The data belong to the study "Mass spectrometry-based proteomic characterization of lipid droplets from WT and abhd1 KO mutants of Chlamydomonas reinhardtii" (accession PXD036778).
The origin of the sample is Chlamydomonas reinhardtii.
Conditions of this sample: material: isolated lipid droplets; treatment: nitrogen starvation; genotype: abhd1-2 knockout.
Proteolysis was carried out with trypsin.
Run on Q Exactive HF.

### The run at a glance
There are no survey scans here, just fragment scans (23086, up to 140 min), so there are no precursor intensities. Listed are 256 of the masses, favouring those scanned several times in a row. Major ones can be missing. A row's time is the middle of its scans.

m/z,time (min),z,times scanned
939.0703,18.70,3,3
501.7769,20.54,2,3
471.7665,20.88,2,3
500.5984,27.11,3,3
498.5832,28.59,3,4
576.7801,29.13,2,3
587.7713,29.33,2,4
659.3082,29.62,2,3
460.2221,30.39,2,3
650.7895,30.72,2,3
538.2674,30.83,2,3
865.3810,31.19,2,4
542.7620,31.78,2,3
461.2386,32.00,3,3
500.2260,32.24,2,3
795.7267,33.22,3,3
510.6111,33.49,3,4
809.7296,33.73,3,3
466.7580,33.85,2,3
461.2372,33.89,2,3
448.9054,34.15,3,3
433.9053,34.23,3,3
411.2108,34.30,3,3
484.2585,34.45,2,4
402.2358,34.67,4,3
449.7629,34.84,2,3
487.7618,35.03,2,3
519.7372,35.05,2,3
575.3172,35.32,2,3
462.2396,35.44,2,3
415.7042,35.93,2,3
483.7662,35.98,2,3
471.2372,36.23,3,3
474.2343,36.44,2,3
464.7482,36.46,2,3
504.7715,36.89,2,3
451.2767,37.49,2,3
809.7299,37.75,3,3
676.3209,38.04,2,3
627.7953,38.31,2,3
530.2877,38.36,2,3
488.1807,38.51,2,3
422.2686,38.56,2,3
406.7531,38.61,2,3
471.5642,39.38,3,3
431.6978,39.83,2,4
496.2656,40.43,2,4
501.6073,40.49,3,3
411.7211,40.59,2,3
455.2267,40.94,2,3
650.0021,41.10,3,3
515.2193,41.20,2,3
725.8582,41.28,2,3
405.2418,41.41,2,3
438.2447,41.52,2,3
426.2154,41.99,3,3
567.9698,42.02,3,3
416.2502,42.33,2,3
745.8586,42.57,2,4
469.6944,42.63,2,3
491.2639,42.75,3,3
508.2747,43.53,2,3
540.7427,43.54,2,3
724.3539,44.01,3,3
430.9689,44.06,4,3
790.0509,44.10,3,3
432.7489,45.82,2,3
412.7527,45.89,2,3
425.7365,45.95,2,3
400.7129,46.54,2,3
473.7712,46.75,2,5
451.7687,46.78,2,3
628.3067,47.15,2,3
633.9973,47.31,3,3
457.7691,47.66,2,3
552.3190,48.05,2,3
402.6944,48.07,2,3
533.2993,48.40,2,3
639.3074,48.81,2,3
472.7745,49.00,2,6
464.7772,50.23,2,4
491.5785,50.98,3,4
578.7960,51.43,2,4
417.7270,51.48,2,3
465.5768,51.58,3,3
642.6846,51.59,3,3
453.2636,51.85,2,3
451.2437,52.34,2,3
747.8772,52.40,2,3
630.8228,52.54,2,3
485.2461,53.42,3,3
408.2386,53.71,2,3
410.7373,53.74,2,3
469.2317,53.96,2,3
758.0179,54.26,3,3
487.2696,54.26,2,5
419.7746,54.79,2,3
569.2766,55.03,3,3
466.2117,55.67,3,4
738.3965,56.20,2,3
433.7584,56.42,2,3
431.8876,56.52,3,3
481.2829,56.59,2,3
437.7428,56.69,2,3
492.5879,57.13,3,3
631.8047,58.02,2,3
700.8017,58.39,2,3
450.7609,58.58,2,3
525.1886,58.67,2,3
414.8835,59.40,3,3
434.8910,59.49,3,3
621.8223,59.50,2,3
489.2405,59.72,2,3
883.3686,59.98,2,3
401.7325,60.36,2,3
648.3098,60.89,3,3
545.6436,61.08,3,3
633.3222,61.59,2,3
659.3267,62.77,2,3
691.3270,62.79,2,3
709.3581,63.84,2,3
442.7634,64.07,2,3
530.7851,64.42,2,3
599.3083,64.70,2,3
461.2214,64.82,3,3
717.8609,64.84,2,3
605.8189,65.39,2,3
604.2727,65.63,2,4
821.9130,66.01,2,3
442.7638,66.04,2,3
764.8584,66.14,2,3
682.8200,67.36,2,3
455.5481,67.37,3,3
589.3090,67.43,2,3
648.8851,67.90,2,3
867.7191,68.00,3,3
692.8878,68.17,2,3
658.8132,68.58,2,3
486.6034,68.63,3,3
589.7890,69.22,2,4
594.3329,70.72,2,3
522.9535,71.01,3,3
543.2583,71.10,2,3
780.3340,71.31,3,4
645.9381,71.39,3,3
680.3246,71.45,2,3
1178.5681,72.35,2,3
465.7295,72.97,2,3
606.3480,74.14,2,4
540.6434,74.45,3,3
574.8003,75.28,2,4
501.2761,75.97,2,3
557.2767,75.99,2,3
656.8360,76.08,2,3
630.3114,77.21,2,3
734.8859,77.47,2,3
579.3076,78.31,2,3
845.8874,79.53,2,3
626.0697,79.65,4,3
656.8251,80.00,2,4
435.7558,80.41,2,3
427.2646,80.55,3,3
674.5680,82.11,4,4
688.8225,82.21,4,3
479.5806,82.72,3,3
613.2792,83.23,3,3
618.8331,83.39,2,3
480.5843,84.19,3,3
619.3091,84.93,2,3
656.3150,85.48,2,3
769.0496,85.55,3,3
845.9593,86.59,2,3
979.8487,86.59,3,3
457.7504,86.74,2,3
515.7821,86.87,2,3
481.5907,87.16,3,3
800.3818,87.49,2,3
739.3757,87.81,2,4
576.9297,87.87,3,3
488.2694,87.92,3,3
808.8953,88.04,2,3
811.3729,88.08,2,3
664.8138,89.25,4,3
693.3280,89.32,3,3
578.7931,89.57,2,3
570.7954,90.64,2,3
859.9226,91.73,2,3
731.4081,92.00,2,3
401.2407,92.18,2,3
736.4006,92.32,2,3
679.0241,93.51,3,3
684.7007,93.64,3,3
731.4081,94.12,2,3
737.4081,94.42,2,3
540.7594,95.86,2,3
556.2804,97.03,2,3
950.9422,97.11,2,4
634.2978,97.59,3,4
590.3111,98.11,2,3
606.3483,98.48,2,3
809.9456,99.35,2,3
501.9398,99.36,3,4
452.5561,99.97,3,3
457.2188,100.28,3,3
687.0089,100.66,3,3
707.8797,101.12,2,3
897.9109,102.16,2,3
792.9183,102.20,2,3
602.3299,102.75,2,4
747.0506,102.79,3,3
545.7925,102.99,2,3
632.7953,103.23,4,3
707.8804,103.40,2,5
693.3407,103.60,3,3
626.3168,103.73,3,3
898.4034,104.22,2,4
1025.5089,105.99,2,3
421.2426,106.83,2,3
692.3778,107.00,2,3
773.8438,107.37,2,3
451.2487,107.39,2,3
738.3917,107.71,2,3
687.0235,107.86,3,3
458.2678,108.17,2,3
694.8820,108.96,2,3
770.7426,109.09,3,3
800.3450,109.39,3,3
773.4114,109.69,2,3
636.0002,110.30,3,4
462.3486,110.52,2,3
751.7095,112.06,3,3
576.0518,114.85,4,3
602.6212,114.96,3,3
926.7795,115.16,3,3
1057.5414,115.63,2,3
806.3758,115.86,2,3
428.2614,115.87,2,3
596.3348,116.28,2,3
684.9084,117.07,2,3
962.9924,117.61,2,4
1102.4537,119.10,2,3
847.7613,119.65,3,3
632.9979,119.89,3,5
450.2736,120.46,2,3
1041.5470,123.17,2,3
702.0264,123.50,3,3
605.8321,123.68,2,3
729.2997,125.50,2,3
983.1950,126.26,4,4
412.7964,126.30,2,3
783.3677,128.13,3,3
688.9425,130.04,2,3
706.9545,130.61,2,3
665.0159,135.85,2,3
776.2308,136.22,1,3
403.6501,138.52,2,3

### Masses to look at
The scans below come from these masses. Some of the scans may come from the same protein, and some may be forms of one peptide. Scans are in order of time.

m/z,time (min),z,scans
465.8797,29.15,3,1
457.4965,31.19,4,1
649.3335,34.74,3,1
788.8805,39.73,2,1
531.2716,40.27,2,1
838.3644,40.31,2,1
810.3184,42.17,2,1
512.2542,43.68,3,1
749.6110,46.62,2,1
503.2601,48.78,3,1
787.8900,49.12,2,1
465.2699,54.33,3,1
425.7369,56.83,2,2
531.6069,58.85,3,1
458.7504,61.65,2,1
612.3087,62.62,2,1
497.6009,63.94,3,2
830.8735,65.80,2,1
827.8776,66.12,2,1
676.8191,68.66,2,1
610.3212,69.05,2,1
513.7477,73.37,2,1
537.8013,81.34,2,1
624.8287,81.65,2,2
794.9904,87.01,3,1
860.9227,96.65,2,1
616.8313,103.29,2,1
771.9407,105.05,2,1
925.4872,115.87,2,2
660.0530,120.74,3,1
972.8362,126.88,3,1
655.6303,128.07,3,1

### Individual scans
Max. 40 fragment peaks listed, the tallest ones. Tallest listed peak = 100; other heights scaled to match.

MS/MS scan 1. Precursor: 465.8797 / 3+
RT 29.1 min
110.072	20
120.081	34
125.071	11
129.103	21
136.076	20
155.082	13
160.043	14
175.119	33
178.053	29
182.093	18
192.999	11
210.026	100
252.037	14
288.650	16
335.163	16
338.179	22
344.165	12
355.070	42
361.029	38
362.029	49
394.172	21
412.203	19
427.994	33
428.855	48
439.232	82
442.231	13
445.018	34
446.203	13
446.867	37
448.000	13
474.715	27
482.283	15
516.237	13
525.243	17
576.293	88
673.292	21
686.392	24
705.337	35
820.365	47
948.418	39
Putative peptide: QAFTGADEHTYR
Assignment confidence: 99%
Fragment annotation: y1 (175.119) | y2 (338.179) | y3 (439.232) | y4 (576.293) | y4++ (288.650) | y5 (705.337) | y6 (820.365) | y7++ (446.203) | y8 (948.418) | y8++ (474.715) | y9++ (525.243) | y5-H2O++ (344.165) | y9-H2O++ (516.237) | b2-H2O (182.093) | b7-H2O (673.292) | immonium H (110.072) | immonium F (120.081) | immonium Y (136.076)

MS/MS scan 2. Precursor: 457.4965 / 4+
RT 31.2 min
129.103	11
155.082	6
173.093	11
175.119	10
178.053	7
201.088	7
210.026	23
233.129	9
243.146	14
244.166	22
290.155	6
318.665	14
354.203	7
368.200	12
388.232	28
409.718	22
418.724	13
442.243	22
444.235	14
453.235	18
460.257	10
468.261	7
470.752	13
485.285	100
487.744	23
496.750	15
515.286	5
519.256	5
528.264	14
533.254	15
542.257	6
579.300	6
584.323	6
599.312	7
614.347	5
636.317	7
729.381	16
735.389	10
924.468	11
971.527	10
Putative peptide: AEPYKAPVGGKDVAAEPK
Assignment confidence: 90%
Fragment annotation: y2 (244.166) | y5 (515.286) | y6 (614.347) | y7 (729.381) | y10 (971.527) | y12++ (584.323) | b2 (201.088) | y1-H2O (129.103) | a2 (173.093) | prec-NH3++++ (453.235)

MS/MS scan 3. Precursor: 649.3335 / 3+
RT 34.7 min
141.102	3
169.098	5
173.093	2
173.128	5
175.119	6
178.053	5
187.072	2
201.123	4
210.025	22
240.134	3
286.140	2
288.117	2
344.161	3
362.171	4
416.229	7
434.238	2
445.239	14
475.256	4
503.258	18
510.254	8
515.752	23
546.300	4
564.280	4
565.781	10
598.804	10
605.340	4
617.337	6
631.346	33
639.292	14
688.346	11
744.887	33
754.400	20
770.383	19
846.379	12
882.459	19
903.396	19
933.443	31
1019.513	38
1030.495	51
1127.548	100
Putative peptide: ATGEVLDIQHQHAQATAR
Assignment confidence: 99%
Fragment annotation: y1 (175.119) | y5 (546.300) | y6 (617.337) | y7 (754.400) | y8 (882.459) | y9 (1019.513) | y12++ (688.346) | y13++ (744.887) | b2 (173.093) | y10-NH3++ (565.781) | int GEV (286.140) | int TGE (288.117)

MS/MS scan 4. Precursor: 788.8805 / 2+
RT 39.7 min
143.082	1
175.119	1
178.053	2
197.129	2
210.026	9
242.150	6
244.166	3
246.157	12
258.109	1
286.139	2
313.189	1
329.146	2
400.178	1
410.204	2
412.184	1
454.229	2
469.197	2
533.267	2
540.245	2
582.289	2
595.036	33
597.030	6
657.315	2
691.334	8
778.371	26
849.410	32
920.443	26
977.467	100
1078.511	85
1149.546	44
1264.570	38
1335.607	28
Putative peptide: AAVADATGAASSAATDAR
Assignment confidence: 85%
Alternative assignments: another sequence or form (prob. 15%)
Fragment annotation: y1 (175.119) | y2 (246.157) | y5 (533.267) | y7 (691.334) | y8 (778.371) | y9 (849.410) | y10 (920.443) | y11 (977.467) | y12 (1078.511) | y13 (1149.546) | y14 (1264.570) | y15 (1335.607) | b2 (143.082) | b3 (242.150) | b4 (313.189) | b8 (657.315) | b5-H2O (410.204) | b7-H2O (582.289) | int ADA (258.109) | int VAD (286.139)

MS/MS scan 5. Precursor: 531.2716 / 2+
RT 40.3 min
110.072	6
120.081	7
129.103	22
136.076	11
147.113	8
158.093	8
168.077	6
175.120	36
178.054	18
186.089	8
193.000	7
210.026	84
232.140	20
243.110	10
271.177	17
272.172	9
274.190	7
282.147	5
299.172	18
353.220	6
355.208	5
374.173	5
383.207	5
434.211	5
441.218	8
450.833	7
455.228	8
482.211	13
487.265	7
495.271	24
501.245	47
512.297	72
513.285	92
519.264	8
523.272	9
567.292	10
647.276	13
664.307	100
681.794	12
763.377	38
Putative peptide: QGLVYGPDGR
Assignment confidence: 99%
Fragment annotation: y1 (175.120) | y2 (232.140) | y5 (501.245) | y6 (664.307) | y7 (763.377) | b2 (186.089) | b3 (299.172) | y6-NH3 (647.276) | b2-H2O (168.077) | b3-NH3 (282.147) | a2 (158.093) | a3 (271.177) | immonium Y (136.076)

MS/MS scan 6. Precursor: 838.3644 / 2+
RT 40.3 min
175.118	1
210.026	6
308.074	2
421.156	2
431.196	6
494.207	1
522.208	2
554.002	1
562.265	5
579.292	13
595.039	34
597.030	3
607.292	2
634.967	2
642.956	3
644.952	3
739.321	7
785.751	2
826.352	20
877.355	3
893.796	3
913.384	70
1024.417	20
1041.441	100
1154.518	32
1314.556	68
Putative peptide: LTM(+15.99)C(+57.02)IQSSC(+57.02)PSGYR
Assignment confidence: 99%
Fragment annotation: y1 (175.118) | y5 (579.292) | y6 (739.321) | y7 (826.352) | y8 (913.384) | y9 (1041.441) | y10 (1154.518) | y11 (1314.556) | b4 (522.208) | y5-NH3 (562.265) | y9-NH3 (1024.417) | a4 (494.207) | int M(+15.99)C(+57.02) (308.074) | int M(+15.99)C(+57.02)I (421.156)

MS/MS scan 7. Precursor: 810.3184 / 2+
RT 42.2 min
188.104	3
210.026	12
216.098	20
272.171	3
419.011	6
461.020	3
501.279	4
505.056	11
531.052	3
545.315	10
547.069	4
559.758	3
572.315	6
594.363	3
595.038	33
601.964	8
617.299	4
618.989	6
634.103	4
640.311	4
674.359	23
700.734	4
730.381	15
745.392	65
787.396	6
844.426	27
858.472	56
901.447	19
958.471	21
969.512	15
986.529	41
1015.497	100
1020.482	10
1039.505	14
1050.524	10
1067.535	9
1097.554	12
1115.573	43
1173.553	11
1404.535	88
Putative peptide: no confident match
Some peaks fit a peptide that may have been co-isolated: NTLNIRDPDGGTSAGGGGGGTAQTPR [z=3] - b2 (216.098) | y2 (272.171) | y4 (501.279) | y5 (572.315) | y7 (730.381) | y9 (844.426) | y10 (901.447) | y11 (958.471) | y12 (1015.497) | y14 (1173.553)

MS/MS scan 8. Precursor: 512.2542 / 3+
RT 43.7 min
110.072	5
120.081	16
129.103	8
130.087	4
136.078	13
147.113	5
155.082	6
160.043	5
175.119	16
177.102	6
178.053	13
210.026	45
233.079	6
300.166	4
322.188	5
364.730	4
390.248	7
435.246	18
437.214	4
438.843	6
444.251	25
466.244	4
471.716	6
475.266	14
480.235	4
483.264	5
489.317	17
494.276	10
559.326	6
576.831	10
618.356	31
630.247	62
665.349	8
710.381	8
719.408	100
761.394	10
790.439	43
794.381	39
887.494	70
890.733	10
Putative peptide: QAGFEDPATEVSKR
Assignment confidence: 99%
Fragment annotation: y1 (175.119) | y3 (390.248) | y4 (489.317) | y5 (618.356) | y6 (719.408) | y7 (790.439) | y8 (887.494) | y8++ (444.251) | y8-H2O++ (435.246) | b6-H2O (630.247) | immonium F (120.081)

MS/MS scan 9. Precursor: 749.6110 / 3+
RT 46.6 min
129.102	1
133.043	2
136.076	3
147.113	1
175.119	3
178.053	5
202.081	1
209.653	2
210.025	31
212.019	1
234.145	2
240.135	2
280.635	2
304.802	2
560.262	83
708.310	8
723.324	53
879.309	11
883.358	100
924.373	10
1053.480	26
Putative peptide: NSC(+57.02)DGGDEDN(+0.98)GAGLC(+57.02)YPQC(+57.02)R isolated at M+1
Assignment confidence: 85%
Alternative assignments: another sequence or form (prob. 15%)
Fragment annotation: y1 (175.119) | y4 (560.262) | y4++ (280.635) | y5 (723.324) | y6 (883.358) | b2 (202.081) | immonium C(cam) (133.043) | immonium Y (136.076)

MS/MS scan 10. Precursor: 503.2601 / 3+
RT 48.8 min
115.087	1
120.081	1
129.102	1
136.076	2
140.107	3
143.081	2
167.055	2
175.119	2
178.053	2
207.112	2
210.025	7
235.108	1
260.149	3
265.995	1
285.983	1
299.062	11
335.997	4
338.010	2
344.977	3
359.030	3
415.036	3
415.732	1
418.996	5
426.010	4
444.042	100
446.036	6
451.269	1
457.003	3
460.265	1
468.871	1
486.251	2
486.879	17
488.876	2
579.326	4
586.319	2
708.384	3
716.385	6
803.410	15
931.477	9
Putative peptide: AAAYSLQSHQYIR
Assignment confidence: 99%
Fragment annotation: y1 (175.119) | y3 (451.269) | y4 (579.326) | y5 (716.385) | y6 (803.410) | y7 (931.477) | b2 (143.081) | a2 (115.087) | immonium Y (136.076)

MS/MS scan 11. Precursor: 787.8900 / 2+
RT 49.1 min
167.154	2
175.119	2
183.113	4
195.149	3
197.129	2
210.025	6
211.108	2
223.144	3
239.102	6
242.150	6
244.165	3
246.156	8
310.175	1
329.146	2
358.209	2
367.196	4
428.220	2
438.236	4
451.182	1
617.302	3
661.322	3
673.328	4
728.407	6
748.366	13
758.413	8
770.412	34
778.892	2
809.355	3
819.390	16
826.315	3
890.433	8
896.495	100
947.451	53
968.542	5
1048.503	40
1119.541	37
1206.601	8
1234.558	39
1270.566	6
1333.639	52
Putative peptide: AAVVDATGAASSAAADAR
Assignment confidence: 99%
Fragment annotation: y1 (175.119) | y2 (246.156) | y7 (661.322) | y8 (748.366) | y9 (819.390) | y10 (890.433) | y11 (947.451) | y12 (1048.503) | y13 (1119.541) | y14 (1234.558) | y15 (1333.639) | b3 (242.150) | b5-H2O (438.236) | prec-H2O++ (778.892) | int AAAD (329.146)

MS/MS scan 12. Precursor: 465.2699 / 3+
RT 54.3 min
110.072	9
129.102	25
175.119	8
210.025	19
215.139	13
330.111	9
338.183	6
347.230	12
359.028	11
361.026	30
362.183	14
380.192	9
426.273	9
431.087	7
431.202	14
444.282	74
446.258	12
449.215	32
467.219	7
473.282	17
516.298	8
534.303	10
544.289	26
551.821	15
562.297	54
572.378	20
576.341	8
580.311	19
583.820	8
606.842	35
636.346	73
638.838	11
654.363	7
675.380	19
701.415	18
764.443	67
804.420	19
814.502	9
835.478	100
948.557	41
Putative peptide: ELHSLLEKPSLK
Assignment confidence: 90%
Fragment annotation: y3 (347.230) | y4 (444.282) | y5 (572.378) | y6 (701.415) | y7 (814.502) | y10++ (576.341) | b3 (380.192) | b4 (467.219) | b5 (580.311) | y1-H2O (129.102) | y4-H2O (426.273) | b3-H2O (362.183) | b4-H2O (449.215) | b5-H2O (562.297) | b6-H2O (675.380) | b7-H2O (804.420) | a2 (215.139) | int LHS (338.183) | immonium H (110.072)

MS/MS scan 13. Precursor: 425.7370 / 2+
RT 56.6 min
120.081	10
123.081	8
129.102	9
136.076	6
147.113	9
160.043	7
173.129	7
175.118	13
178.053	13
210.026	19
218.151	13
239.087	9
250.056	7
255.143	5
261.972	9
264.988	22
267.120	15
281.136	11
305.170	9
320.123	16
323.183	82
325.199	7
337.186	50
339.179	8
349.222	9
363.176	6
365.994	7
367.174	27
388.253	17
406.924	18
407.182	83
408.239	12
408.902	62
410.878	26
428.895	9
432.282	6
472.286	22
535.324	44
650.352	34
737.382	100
Putative peptide: LSDFGLAK
Assignment confidence: 99%
Fragment annotation: y1 (147.113) | y2 (218.151) | y4 (388.253) | y5 (535.324) | y6 (650.352) | y7 (737.382) | y1-H2O (129.102) | a2 (173.129) | int DFG (320.123) | immonium F (120.081)

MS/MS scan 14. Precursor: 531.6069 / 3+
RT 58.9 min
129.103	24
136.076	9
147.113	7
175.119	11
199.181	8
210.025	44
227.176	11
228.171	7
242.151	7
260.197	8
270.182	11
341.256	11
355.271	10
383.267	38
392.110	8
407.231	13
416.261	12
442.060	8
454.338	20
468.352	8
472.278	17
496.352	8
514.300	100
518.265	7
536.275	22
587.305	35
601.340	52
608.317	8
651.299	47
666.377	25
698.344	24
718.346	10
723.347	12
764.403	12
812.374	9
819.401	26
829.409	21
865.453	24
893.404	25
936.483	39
Putative peptide: DNDALKATYGQLQR
Assignment confidence: 90%
Fragment annotation: y1 (175.119) | y3 (416.261) | y5 (601.340) | y6 (764.403) | y7 (865.453) | y8 (936.483) | b8 (829.409) | b8-NH3 (812.374) | immonium Y (136.076)

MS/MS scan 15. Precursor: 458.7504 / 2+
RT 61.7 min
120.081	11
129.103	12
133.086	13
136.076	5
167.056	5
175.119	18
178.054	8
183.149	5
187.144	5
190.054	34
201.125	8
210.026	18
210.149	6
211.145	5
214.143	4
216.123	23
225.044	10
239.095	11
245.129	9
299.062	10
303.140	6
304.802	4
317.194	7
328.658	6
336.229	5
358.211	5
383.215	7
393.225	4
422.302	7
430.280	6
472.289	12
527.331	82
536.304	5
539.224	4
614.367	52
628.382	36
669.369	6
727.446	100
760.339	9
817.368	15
Putative peptide: (+42.01)-M(+15.99)LSPIAAR
Assignment confidence: 99%
Fragment annotation: y1 (175.119) | y3 (317.194) | y4 (430.280) | y5 (527.331) | y6 (614.367) | y7 (727.446) | b1 (190.054) | b2 (303.140) | int PI-CO (183.149) | int LS (201.125) | int PI (211.145)

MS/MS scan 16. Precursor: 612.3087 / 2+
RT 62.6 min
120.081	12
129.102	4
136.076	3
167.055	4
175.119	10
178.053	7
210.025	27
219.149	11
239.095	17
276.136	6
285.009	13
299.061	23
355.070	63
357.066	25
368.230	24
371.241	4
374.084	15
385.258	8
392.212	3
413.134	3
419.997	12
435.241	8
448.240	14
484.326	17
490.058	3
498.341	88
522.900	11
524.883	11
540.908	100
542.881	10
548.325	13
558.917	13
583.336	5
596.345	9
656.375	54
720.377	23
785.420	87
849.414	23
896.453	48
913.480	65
Putative peptide: VFQEGDIIM(+15.99)R
Assignment confidence: 90%
Fragment annotation: y1 (175.119) | y3 (435.241) | y4 (548.325) | y6 (720.377) | y7 (849.414) | y3-CH4SO (371.241) | y4-CH4SO (484.326) | y6-CH4SO (656.375) | y7-CH4SO (785.420) | y8-CH4SO (913.480) | a2 (219.149) | immonium F (120.081)

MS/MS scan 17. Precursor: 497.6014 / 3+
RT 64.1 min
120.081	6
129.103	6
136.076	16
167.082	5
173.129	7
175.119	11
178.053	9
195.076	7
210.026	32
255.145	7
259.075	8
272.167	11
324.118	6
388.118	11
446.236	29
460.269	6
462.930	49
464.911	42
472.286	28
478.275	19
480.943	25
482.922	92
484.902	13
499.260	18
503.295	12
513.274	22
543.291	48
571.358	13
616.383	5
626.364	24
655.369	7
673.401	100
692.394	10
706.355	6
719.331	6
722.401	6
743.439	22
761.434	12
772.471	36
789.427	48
Putative peptide: EM(+15.99)ELSLVGLNKGGK
Assignment confidence: 90%
Fragment annotation: y5 (503.295) | y6 (616.383) | y7 (673.401) | y8 (772.471) | b6 (719.331) | y1-H2O (129.103) | b2-H2O (259.075) | b3-H2O (388.118)

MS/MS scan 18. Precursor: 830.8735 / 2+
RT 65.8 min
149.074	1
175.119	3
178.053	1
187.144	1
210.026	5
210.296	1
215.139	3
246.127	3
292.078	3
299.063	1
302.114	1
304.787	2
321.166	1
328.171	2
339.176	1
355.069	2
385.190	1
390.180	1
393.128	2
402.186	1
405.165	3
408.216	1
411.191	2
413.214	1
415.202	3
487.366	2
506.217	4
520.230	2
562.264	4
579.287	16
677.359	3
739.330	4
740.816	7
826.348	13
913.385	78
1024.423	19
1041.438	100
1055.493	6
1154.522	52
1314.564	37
Putative peptide: LTMC(+57.02)IQSSC(+57.02)PSGYR isolated at M+1
Assignment confidence: 99%
Fragment annotation: y1 (175.119) | y5 (579.287) | y6 (739.330) | y7 (826.348) | y8 (913.385) | y9 (1041.438) | y10 (1154.522) | y11 (1314.564) | b2 (215.139) | b4 (506.217) | y5-NH3 (562.264) | y7-NH3++ (405.165) | y9-NH3 (1024.423) | b3-H2O (328.171) | a2 (187.144) | int MC(+57.02) (292.078) | int TMC(+57.02) (393.128)

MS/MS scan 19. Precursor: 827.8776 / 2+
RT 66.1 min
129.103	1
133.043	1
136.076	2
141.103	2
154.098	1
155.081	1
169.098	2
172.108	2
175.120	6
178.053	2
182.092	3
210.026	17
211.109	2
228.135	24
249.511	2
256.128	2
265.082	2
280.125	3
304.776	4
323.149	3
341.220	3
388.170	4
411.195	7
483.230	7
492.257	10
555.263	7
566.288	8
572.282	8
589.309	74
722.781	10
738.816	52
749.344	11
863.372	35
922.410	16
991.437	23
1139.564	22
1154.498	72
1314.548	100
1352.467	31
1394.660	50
Putative peptide: LNIC(+57.02)YQNC(+57.02)PPGYR
Assignment confidence: 99%
Fragment annotation: y1 (175.120) | y4 (492.257) | y5 (589.309) | y6 (749.344) | y7 (863.372) | y8 (991.437) | y9 (1154.498) | y10 (1314.548) | b2 (228.135) | b3 (341.220) | y5-NH3 (572.282) | b2-NH3 (211.109) | b4-H2O (483.230) | int PG (155.081) | immonium C(cam) (133.043) | immonium Y (136.076)

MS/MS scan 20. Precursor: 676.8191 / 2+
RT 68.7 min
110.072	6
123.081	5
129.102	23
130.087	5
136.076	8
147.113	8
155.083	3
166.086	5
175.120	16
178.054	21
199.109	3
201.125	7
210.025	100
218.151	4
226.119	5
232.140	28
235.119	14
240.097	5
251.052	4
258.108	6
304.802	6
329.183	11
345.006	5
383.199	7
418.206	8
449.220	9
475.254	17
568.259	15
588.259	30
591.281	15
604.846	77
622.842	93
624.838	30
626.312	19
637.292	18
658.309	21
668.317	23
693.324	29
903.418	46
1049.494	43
Putative peptide: unassigned

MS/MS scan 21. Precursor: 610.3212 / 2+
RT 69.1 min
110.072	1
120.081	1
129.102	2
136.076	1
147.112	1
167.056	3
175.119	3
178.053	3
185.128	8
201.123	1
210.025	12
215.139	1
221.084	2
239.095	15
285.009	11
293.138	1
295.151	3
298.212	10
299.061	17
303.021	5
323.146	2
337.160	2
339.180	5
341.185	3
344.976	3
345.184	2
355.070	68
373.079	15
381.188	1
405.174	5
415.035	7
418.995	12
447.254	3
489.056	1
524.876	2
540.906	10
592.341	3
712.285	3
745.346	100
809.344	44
Putative peptide: LALLPTSDM(+15.99)SR
Assignment confidence: 98%
Fragment annotation: y1 (175.119) | y6 (712.285) | y7 (809.344) | y7++ (405.174) | b2 (185.128) | b3 (298.212) | y7-CH4SO (745.346)

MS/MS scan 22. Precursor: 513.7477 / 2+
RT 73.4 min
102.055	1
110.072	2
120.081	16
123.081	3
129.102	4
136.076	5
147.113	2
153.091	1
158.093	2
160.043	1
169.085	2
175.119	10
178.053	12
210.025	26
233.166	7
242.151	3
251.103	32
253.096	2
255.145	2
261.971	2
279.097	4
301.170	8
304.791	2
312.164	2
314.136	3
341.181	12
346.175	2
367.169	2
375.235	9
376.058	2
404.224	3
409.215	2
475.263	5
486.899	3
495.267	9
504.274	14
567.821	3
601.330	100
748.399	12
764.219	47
Putative peptide: DYFPESIR
Assignment confidence: 99%
Fragment annotation: y1 (175.119) | y3 (375.235) | y4 (504.274) | y5 (601.330) | y5++ (301.170) | y6 (748.399) | b2 (279.097) | y1-NH3 (158.093) | a2 (251.103) | int PES (314.136) | immonium E (102.055) | immonium F (120.081) | immonium Y (136.076)

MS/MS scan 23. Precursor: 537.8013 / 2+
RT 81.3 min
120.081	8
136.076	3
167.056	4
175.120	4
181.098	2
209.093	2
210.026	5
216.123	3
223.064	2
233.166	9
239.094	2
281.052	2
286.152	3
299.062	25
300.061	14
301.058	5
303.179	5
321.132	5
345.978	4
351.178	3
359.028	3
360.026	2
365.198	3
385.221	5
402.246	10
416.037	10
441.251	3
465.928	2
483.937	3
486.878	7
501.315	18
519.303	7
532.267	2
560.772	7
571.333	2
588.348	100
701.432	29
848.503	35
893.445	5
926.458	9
Putative peptide: EPFISVVGAR
Assignment confidence: 99%
Fragment annotation: y1 (175.120) | y3 (303.179) | y4 (402.246) | y5 (501.315) | y6 (588.348) | y7 (701.432) | y8 (848.503) | y3-NH3 (286.152) | y4-NH3 (385.221) | b2-H2O (209.093) | immonium F (120.081)

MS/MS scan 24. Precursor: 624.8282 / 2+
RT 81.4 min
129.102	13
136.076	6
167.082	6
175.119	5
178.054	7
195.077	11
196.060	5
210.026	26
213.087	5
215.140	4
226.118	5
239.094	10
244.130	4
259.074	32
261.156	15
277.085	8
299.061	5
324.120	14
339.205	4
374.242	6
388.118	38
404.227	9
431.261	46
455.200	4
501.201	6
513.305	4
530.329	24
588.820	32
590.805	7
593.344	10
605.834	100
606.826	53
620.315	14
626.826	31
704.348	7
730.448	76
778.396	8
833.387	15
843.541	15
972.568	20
Relative to scan 17, the neutral mass is about 242.14 Da lighter. Shifted by that mass: scan 17's y5 to 261.156 (y2 here), y6 to 374.242 (y3 here), y7 to 431.261 (y4 here), y8 to 530.329 (y5 here).
Putative peptide: EM(+15.99)ELSLVGLNK
Assignment confidence: 99%
Fragment annotation: y2 (261.156) | y3 (374.242) | y4 (431.261) | y5 (530.329) | y7 (730.448) | y8 (843.541) | y9 (972.568) | b2 (277.085) | y1-H2O (129.102) | y2-NH3 (244.130) | y5-NH3 (513.305) | b2-CH4SO (213.087) | b2-H2O (259.074) | b3-H2O (388.118) | b4-H2O (501.201)

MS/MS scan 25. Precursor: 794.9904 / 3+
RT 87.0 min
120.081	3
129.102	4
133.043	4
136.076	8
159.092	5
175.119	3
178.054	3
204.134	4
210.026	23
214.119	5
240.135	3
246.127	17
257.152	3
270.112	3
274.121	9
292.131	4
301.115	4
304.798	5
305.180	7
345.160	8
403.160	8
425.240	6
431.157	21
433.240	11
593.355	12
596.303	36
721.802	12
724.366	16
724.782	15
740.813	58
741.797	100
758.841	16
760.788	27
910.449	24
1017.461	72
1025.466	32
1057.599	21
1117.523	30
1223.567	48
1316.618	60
Putative peptide: QGDFC(+57.02)YNNC(+57.02)PTDWQYGATGK isolated at M+1
Assignment confidence: 90%
Fragment annotation: y2 (204.134) | y3 (305.180) | y5 (433.240) | y6 (596.303) | y7 (724.366) | y8 (910.449) | y9 (1025.466) | y11 (1223.567) | b3 (301.115) | y1-H2O (129.102) | y13-NH3++ (740.813) | b4-NH3 (431.157) | int YGA (292.131) | int TDW (403.160) | immonium F (120.081) | immonium C(cam) (133.043) | immonium Y (136.076) | immonium W (159.092)

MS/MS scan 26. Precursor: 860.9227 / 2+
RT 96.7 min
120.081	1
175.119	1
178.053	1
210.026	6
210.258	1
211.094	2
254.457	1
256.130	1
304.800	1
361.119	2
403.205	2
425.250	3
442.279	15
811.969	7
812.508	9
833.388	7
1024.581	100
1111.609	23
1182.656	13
Putative peptide: FTC(+57.02)EASPDLTGVPGLR isolated at M+1
Assignment confidence: 90%
Fragment annotation: y1 (175.119) | y4 (442.279) | y8 (812.508) | y10 (1024.581) | y11 (1111.609) | y12 (1182.656) | y4-NH3 (425.250) | int ASP (256.130) | int C(+57.02)EA (361.119) | immonium F (120.081)

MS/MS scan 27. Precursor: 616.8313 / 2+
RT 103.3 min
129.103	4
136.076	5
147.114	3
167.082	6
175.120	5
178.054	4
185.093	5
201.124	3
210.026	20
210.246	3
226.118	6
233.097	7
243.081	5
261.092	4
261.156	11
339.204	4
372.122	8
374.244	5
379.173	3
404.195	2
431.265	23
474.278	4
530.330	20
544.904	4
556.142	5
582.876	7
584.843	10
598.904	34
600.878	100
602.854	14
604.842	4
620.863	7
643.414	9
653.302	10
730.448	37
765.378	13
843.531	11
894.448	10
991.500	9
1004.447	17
Against scan 24, the neutral mass is about 15.99 Da lighter. Shared peaks include scan 24's y2, y3, y4, y5, y7 and y8. Moved by the same mass: that scan's b2 to 261.092.
Putative peptide: EMELSLVGLNK
Assignment confidence: 99%
Fragment annotation: y1 (147.114) | y2 (261.156) | y3 (374.244) | y4 (431.265) | y5 (530.330) | y6 (643.414) | y7 (730.448) | y8 (843.531) | b2 (261.092) | y1-H2O (129.103) | b2-H2O (243.081) | b3-H2O (372.122) | a2 (233.097)

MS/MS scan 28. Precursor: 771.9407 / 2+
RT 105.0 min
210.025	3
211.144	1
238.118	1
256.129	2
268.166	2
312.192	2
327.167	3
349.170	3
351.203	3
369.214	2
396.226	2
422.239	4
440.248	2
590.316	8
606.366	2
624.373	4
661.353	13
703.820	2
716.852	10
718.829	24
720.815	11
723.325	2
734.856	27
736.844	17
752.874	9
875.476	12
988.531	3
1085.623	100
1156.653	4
Putative peptide: LATTAPLTIAGAISDK
Assignment confidence: 90%
Fragment annotation: y3 (349.170) | y6 (590.316) | y7 (661.353) | y9 (875.476) | y11 (1085.623) | y12 (1156.653) | b3-H2O (268.166) | b4-H2O (369.214) | b5-H2O (440.248) | int PL (211.144) | int PLT (312.192)

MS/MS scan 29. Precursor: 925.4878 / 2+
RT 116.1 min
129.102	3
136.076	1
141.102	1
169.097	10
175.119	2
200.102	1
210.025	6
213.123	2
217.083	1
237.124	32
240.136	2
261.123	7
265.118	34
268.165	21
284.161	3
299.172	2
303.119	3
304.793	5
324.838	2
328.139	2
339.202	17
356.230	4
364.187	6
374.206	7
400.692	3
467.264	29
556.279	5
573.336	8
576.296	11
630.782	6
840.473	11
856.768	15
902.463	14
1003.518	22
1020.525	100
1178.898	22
Putative peptide: unknown

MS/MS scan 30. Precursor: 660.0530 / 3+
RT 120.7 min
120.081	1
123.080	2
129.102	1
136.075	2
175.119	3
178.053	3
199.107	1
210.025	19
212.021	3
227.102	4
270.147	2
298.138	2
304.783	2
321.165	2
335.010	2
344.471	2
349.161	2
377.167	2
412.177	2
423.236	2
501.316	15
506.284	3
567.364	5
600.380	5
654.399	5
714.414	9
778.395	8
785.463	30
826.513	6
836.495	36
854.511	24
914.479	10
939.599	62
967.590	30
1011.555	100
Putative peptide: RPLSLSLSLPEANVGAVVR
Assignment confidence: 99%
Fragment annotation: y1 (175.119) | y5 (501.316) | y6 (600.380) | y7 (714.414) | y8 (785.463) | y10 (1011.555) | y10++ (506.284) | b5 (567.364) | b6 (654.399) | b8 (854.511) | b9 (967.590) | b8-H2O (836.495) | a8 (826.513) | a9 (939.599) | int PE-CO (199.107) | int PE (227.102) | int PEA (298.138)

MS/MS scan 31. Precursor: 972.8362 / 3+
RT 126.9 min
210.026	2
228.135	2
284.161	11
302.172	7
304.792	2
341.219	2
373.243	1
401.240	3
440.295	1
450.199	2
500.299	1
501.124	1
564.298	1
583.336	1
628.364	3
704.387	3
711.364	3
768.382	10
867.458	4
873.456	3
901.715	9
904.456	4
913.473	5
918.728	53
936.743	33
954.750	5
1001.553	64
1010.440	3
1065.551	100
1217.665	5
Putative peptide: STLVQVLTTGQYTEDTIPTVGFNM(+15.99)RK isolated at M+1
Assignment confidence: 90%
Fragment annotation: y4 (564.298) | y5 (711.364) | y6 (768.382) | y7 (867.458) | y9 (1065.551) | b3 (302.172) | b4 (401.240) | b6 (628.364) | y4-CH4SO (500.299) | y6-CH4SO (704.387) | y9-CH4SO (1001.553) | b3-H2O (284.161) | a4 (373.243) | int VQ (228.135) | int LVQ (341.219) | int TGQY (450.199)

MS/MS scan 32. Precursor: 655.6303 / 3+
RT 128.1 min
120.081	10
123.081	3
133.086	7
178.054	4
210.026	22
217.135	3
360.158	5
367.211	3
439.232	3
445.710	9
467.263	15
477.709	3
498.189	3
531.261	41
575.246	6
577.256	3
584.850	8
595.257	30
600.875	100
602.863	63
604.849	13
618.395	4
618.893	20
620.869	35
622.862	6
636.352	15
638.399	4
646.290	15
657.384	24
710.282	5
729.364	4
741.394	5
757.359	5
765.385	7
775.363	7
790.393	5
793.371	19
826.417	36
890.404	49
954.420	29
Putative peptide: TGETGFLSFAPFDPM(+15.99)GM(+15.99)K
Assignment confidence: 60%
Alternative assignments: another sequence or form (prob. 40%)
Fragment annotation: y5 (595.257) | y6 (710.282) | y8++ (477.709) | b8 (793.371) | y5-CH4SO (531.261) | y6-CH4SO (646.290) | y8-CH4SO (890.404) | y8-CH4SO++ (445.710) | b6-H2O (575.246) | b8-H2O (775.363) | immonium F (120.081)

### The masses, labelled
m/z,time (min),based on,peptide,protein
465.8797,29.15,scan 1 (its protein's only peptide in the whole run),QAFTGADEHTYR,Nuclear envelope membrane protein (A8IRA1) (rests on one peptide)
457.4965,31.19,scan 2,AEPYKAPVGGKDVAAEPK,Protein kinase domain-containing protein (A0A2K3DDD0)
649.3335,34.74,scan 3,ATGEVLDIQHQHAQATAR,Band 7 domain-containing protein (A0A2K3E1N9)
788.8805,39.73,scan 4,AAVADATGAASSAATDAR,Uncharacterized protein (A0A2K3DMT2)
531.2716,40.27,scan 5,QGLVYGPDGR,Aldehyde dehydrogenase domain-containing protein (A0A2K3D385)
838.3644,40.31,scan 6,LTM(+15.99)C(+57.02)IQSSC(+57.02)PSGYR,Chitin-binding type-2 domain-containing protein (A0A2K3DGN6)
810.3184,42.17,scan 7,not assigned,-
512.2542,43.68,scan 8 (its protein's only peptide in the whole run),QAGFEDPATEVSKR,Uncharacterized protein (A8HTX7) (rests on one peptide)
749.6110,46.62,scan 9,NSC(+57.02)DGGDEDN(+0.98)GAGLC(+57.02)YPQC(+57.02)R isolated at M+1,Chitin-binding type-2 domain-containing protein (A0A2K3DGN6)
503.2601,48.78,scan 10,AAAYSLQSHQYIR,Band 7 domain-containing protein (A0A2K3E1N9)
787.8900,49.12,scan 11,AAVVDATGAASSAAADAR,Uncharacterized protein (A0A2K3DMT2)
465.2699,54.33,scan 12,ELHSLLEKPSLK,Uncharacterized protein (A8IR89)
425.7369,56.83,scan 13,LSDFGLAK,Protein kinase domain-containing protein (A0A2K3CTS3)
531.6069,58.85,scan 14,DNDALKATYGQLQR,Protein kinase domain-containing protein (A0A2K3DDD0)
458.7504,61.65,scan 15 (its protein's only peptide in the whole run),(+42.01)-M(+15.99)LSPIAAR,Major facilitator superfamily (MFS) profile domain-containing protein (A8J3N0) (rests on one peptide)
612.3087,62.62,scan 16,VFQEGDIIM(+15.99)R,Uncharacterized protein (A0A2K3D9N8)
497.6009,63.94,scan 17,EM(+15.99)ELSLVGLNKGGK,Uncharacterized protein (A8IR89)
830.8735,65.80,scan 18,LTMC(+57.02)IQSSC(+57.02)PSGYR isolated at M+1,Chitin-binding type-2 domain-containing protein (A0A2K3DGN6)
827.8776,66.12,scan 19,LNIC(+57.02)YQNC(+57.02)PPGYR,Chitin-binding type-2 domain-containing protein (A0A2K3DGN6)
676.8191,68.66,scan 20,not assigned,-
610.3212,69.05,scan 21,LALLPTSDM(+15.99)SR,Protein kinase domain-containing protein (A0A2K3CTS3)
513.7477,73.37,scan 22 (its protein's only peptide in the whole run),DYFPESIR,Uncharacterized protein (A8IGT6) (rests on one peptide)
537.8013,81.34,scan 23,EPFISVVGAR,Chitin-binding type-2 domain-containing protein (A0A2K3DGN6)
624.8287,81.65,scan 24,EM(+15.99)ELSLVGLNK,Uncharacterized protein (A8IR89)
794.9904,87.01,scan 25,QGDFC(+57.02)YNNC(+57.02)PTDWQYGATGK isolated at M+1,Chitin-binding type-2 domain-containing protein (A0A2K3DGN6)
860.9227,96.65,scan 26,FTC(+57.02)EASPDLTGVPGLR isolated at M+1,Chitin-binding type-2 domain-containing protein (A0A2K3DGN6)
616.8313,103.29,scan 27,EMELSLVGLNK,Uncharacterized protein (A8IR89)
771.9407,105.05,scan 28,LATTAPLTIAGAISDK,Chitin-binding type-2 domain-containing protein (A0A2K3DGN6)
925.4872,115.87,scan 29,not assigned,-
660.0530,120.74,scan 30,RPLSLSLSLPEANVGAVVR,Chitin-binding type-2 domain-containing protein (A0A2K3DGN6)
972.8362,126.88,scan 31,STLVQVLTTGQYTEDTIPTVGFNM(+15.99)RK isolated at M+1,Uncharacterized protein (A8IR89)
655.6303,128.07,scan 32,TGETGFLSFAPFDPM(+15.99)GM(+15.99)K (uncertain),"Chlorophyll a-b binding protein, chloroplastic (A8IKC8), if the peptide is right"

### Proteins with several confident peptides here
- Scans 2 and 14: 2 peptides of Protein kinase domain-containing protein (CHLRE_09g393650v5, A0A2K3DDD0). These scans cover residues 12-29 and 254-267 of its 894 residues.
- Scans 3 and 10: 2 peptides of Band 7 domain-containing protein (CHLRE_02g095080v5, A0A2K3E1N9). These scans cover residues 206-218 and 557-574 of its 646 residues.
- Scans 4 and 11: 2 peptides of Uncharacterized protein (CHLRE_06g263250v5, A0A2K3DMT2). These scans cover residues 378-395 and 418-435 of its 3721 residues.
- Scans 6, 9, 18, 19, 23, 25, 26, 28 and 30: 8 peptides of Chitin-binding type-2 domain-containing protein (CHLRE_08g363100v5, A0A2K3DGN6). These scans cover residues 162-177, 410-428, 532-541, 692-707, 1084-1116, 1179-1198 and 1206-1219 of its 1838 residues.
- Scans 12, 17, 24, 27 and 31: 4 peptides of Uncharacterized protein (CHLRE_17g708250v5, A8IR89). These scans cover residues 26-65 and 116-127 of its 189 residues.
- Scans 13 and 21: 2 peptides of Protein kinase domain-containing protein (CHLRE_16g664850v5, A0A2K3CTS3). These scans cover residues 337-347 and 751-758 of its 954 residues.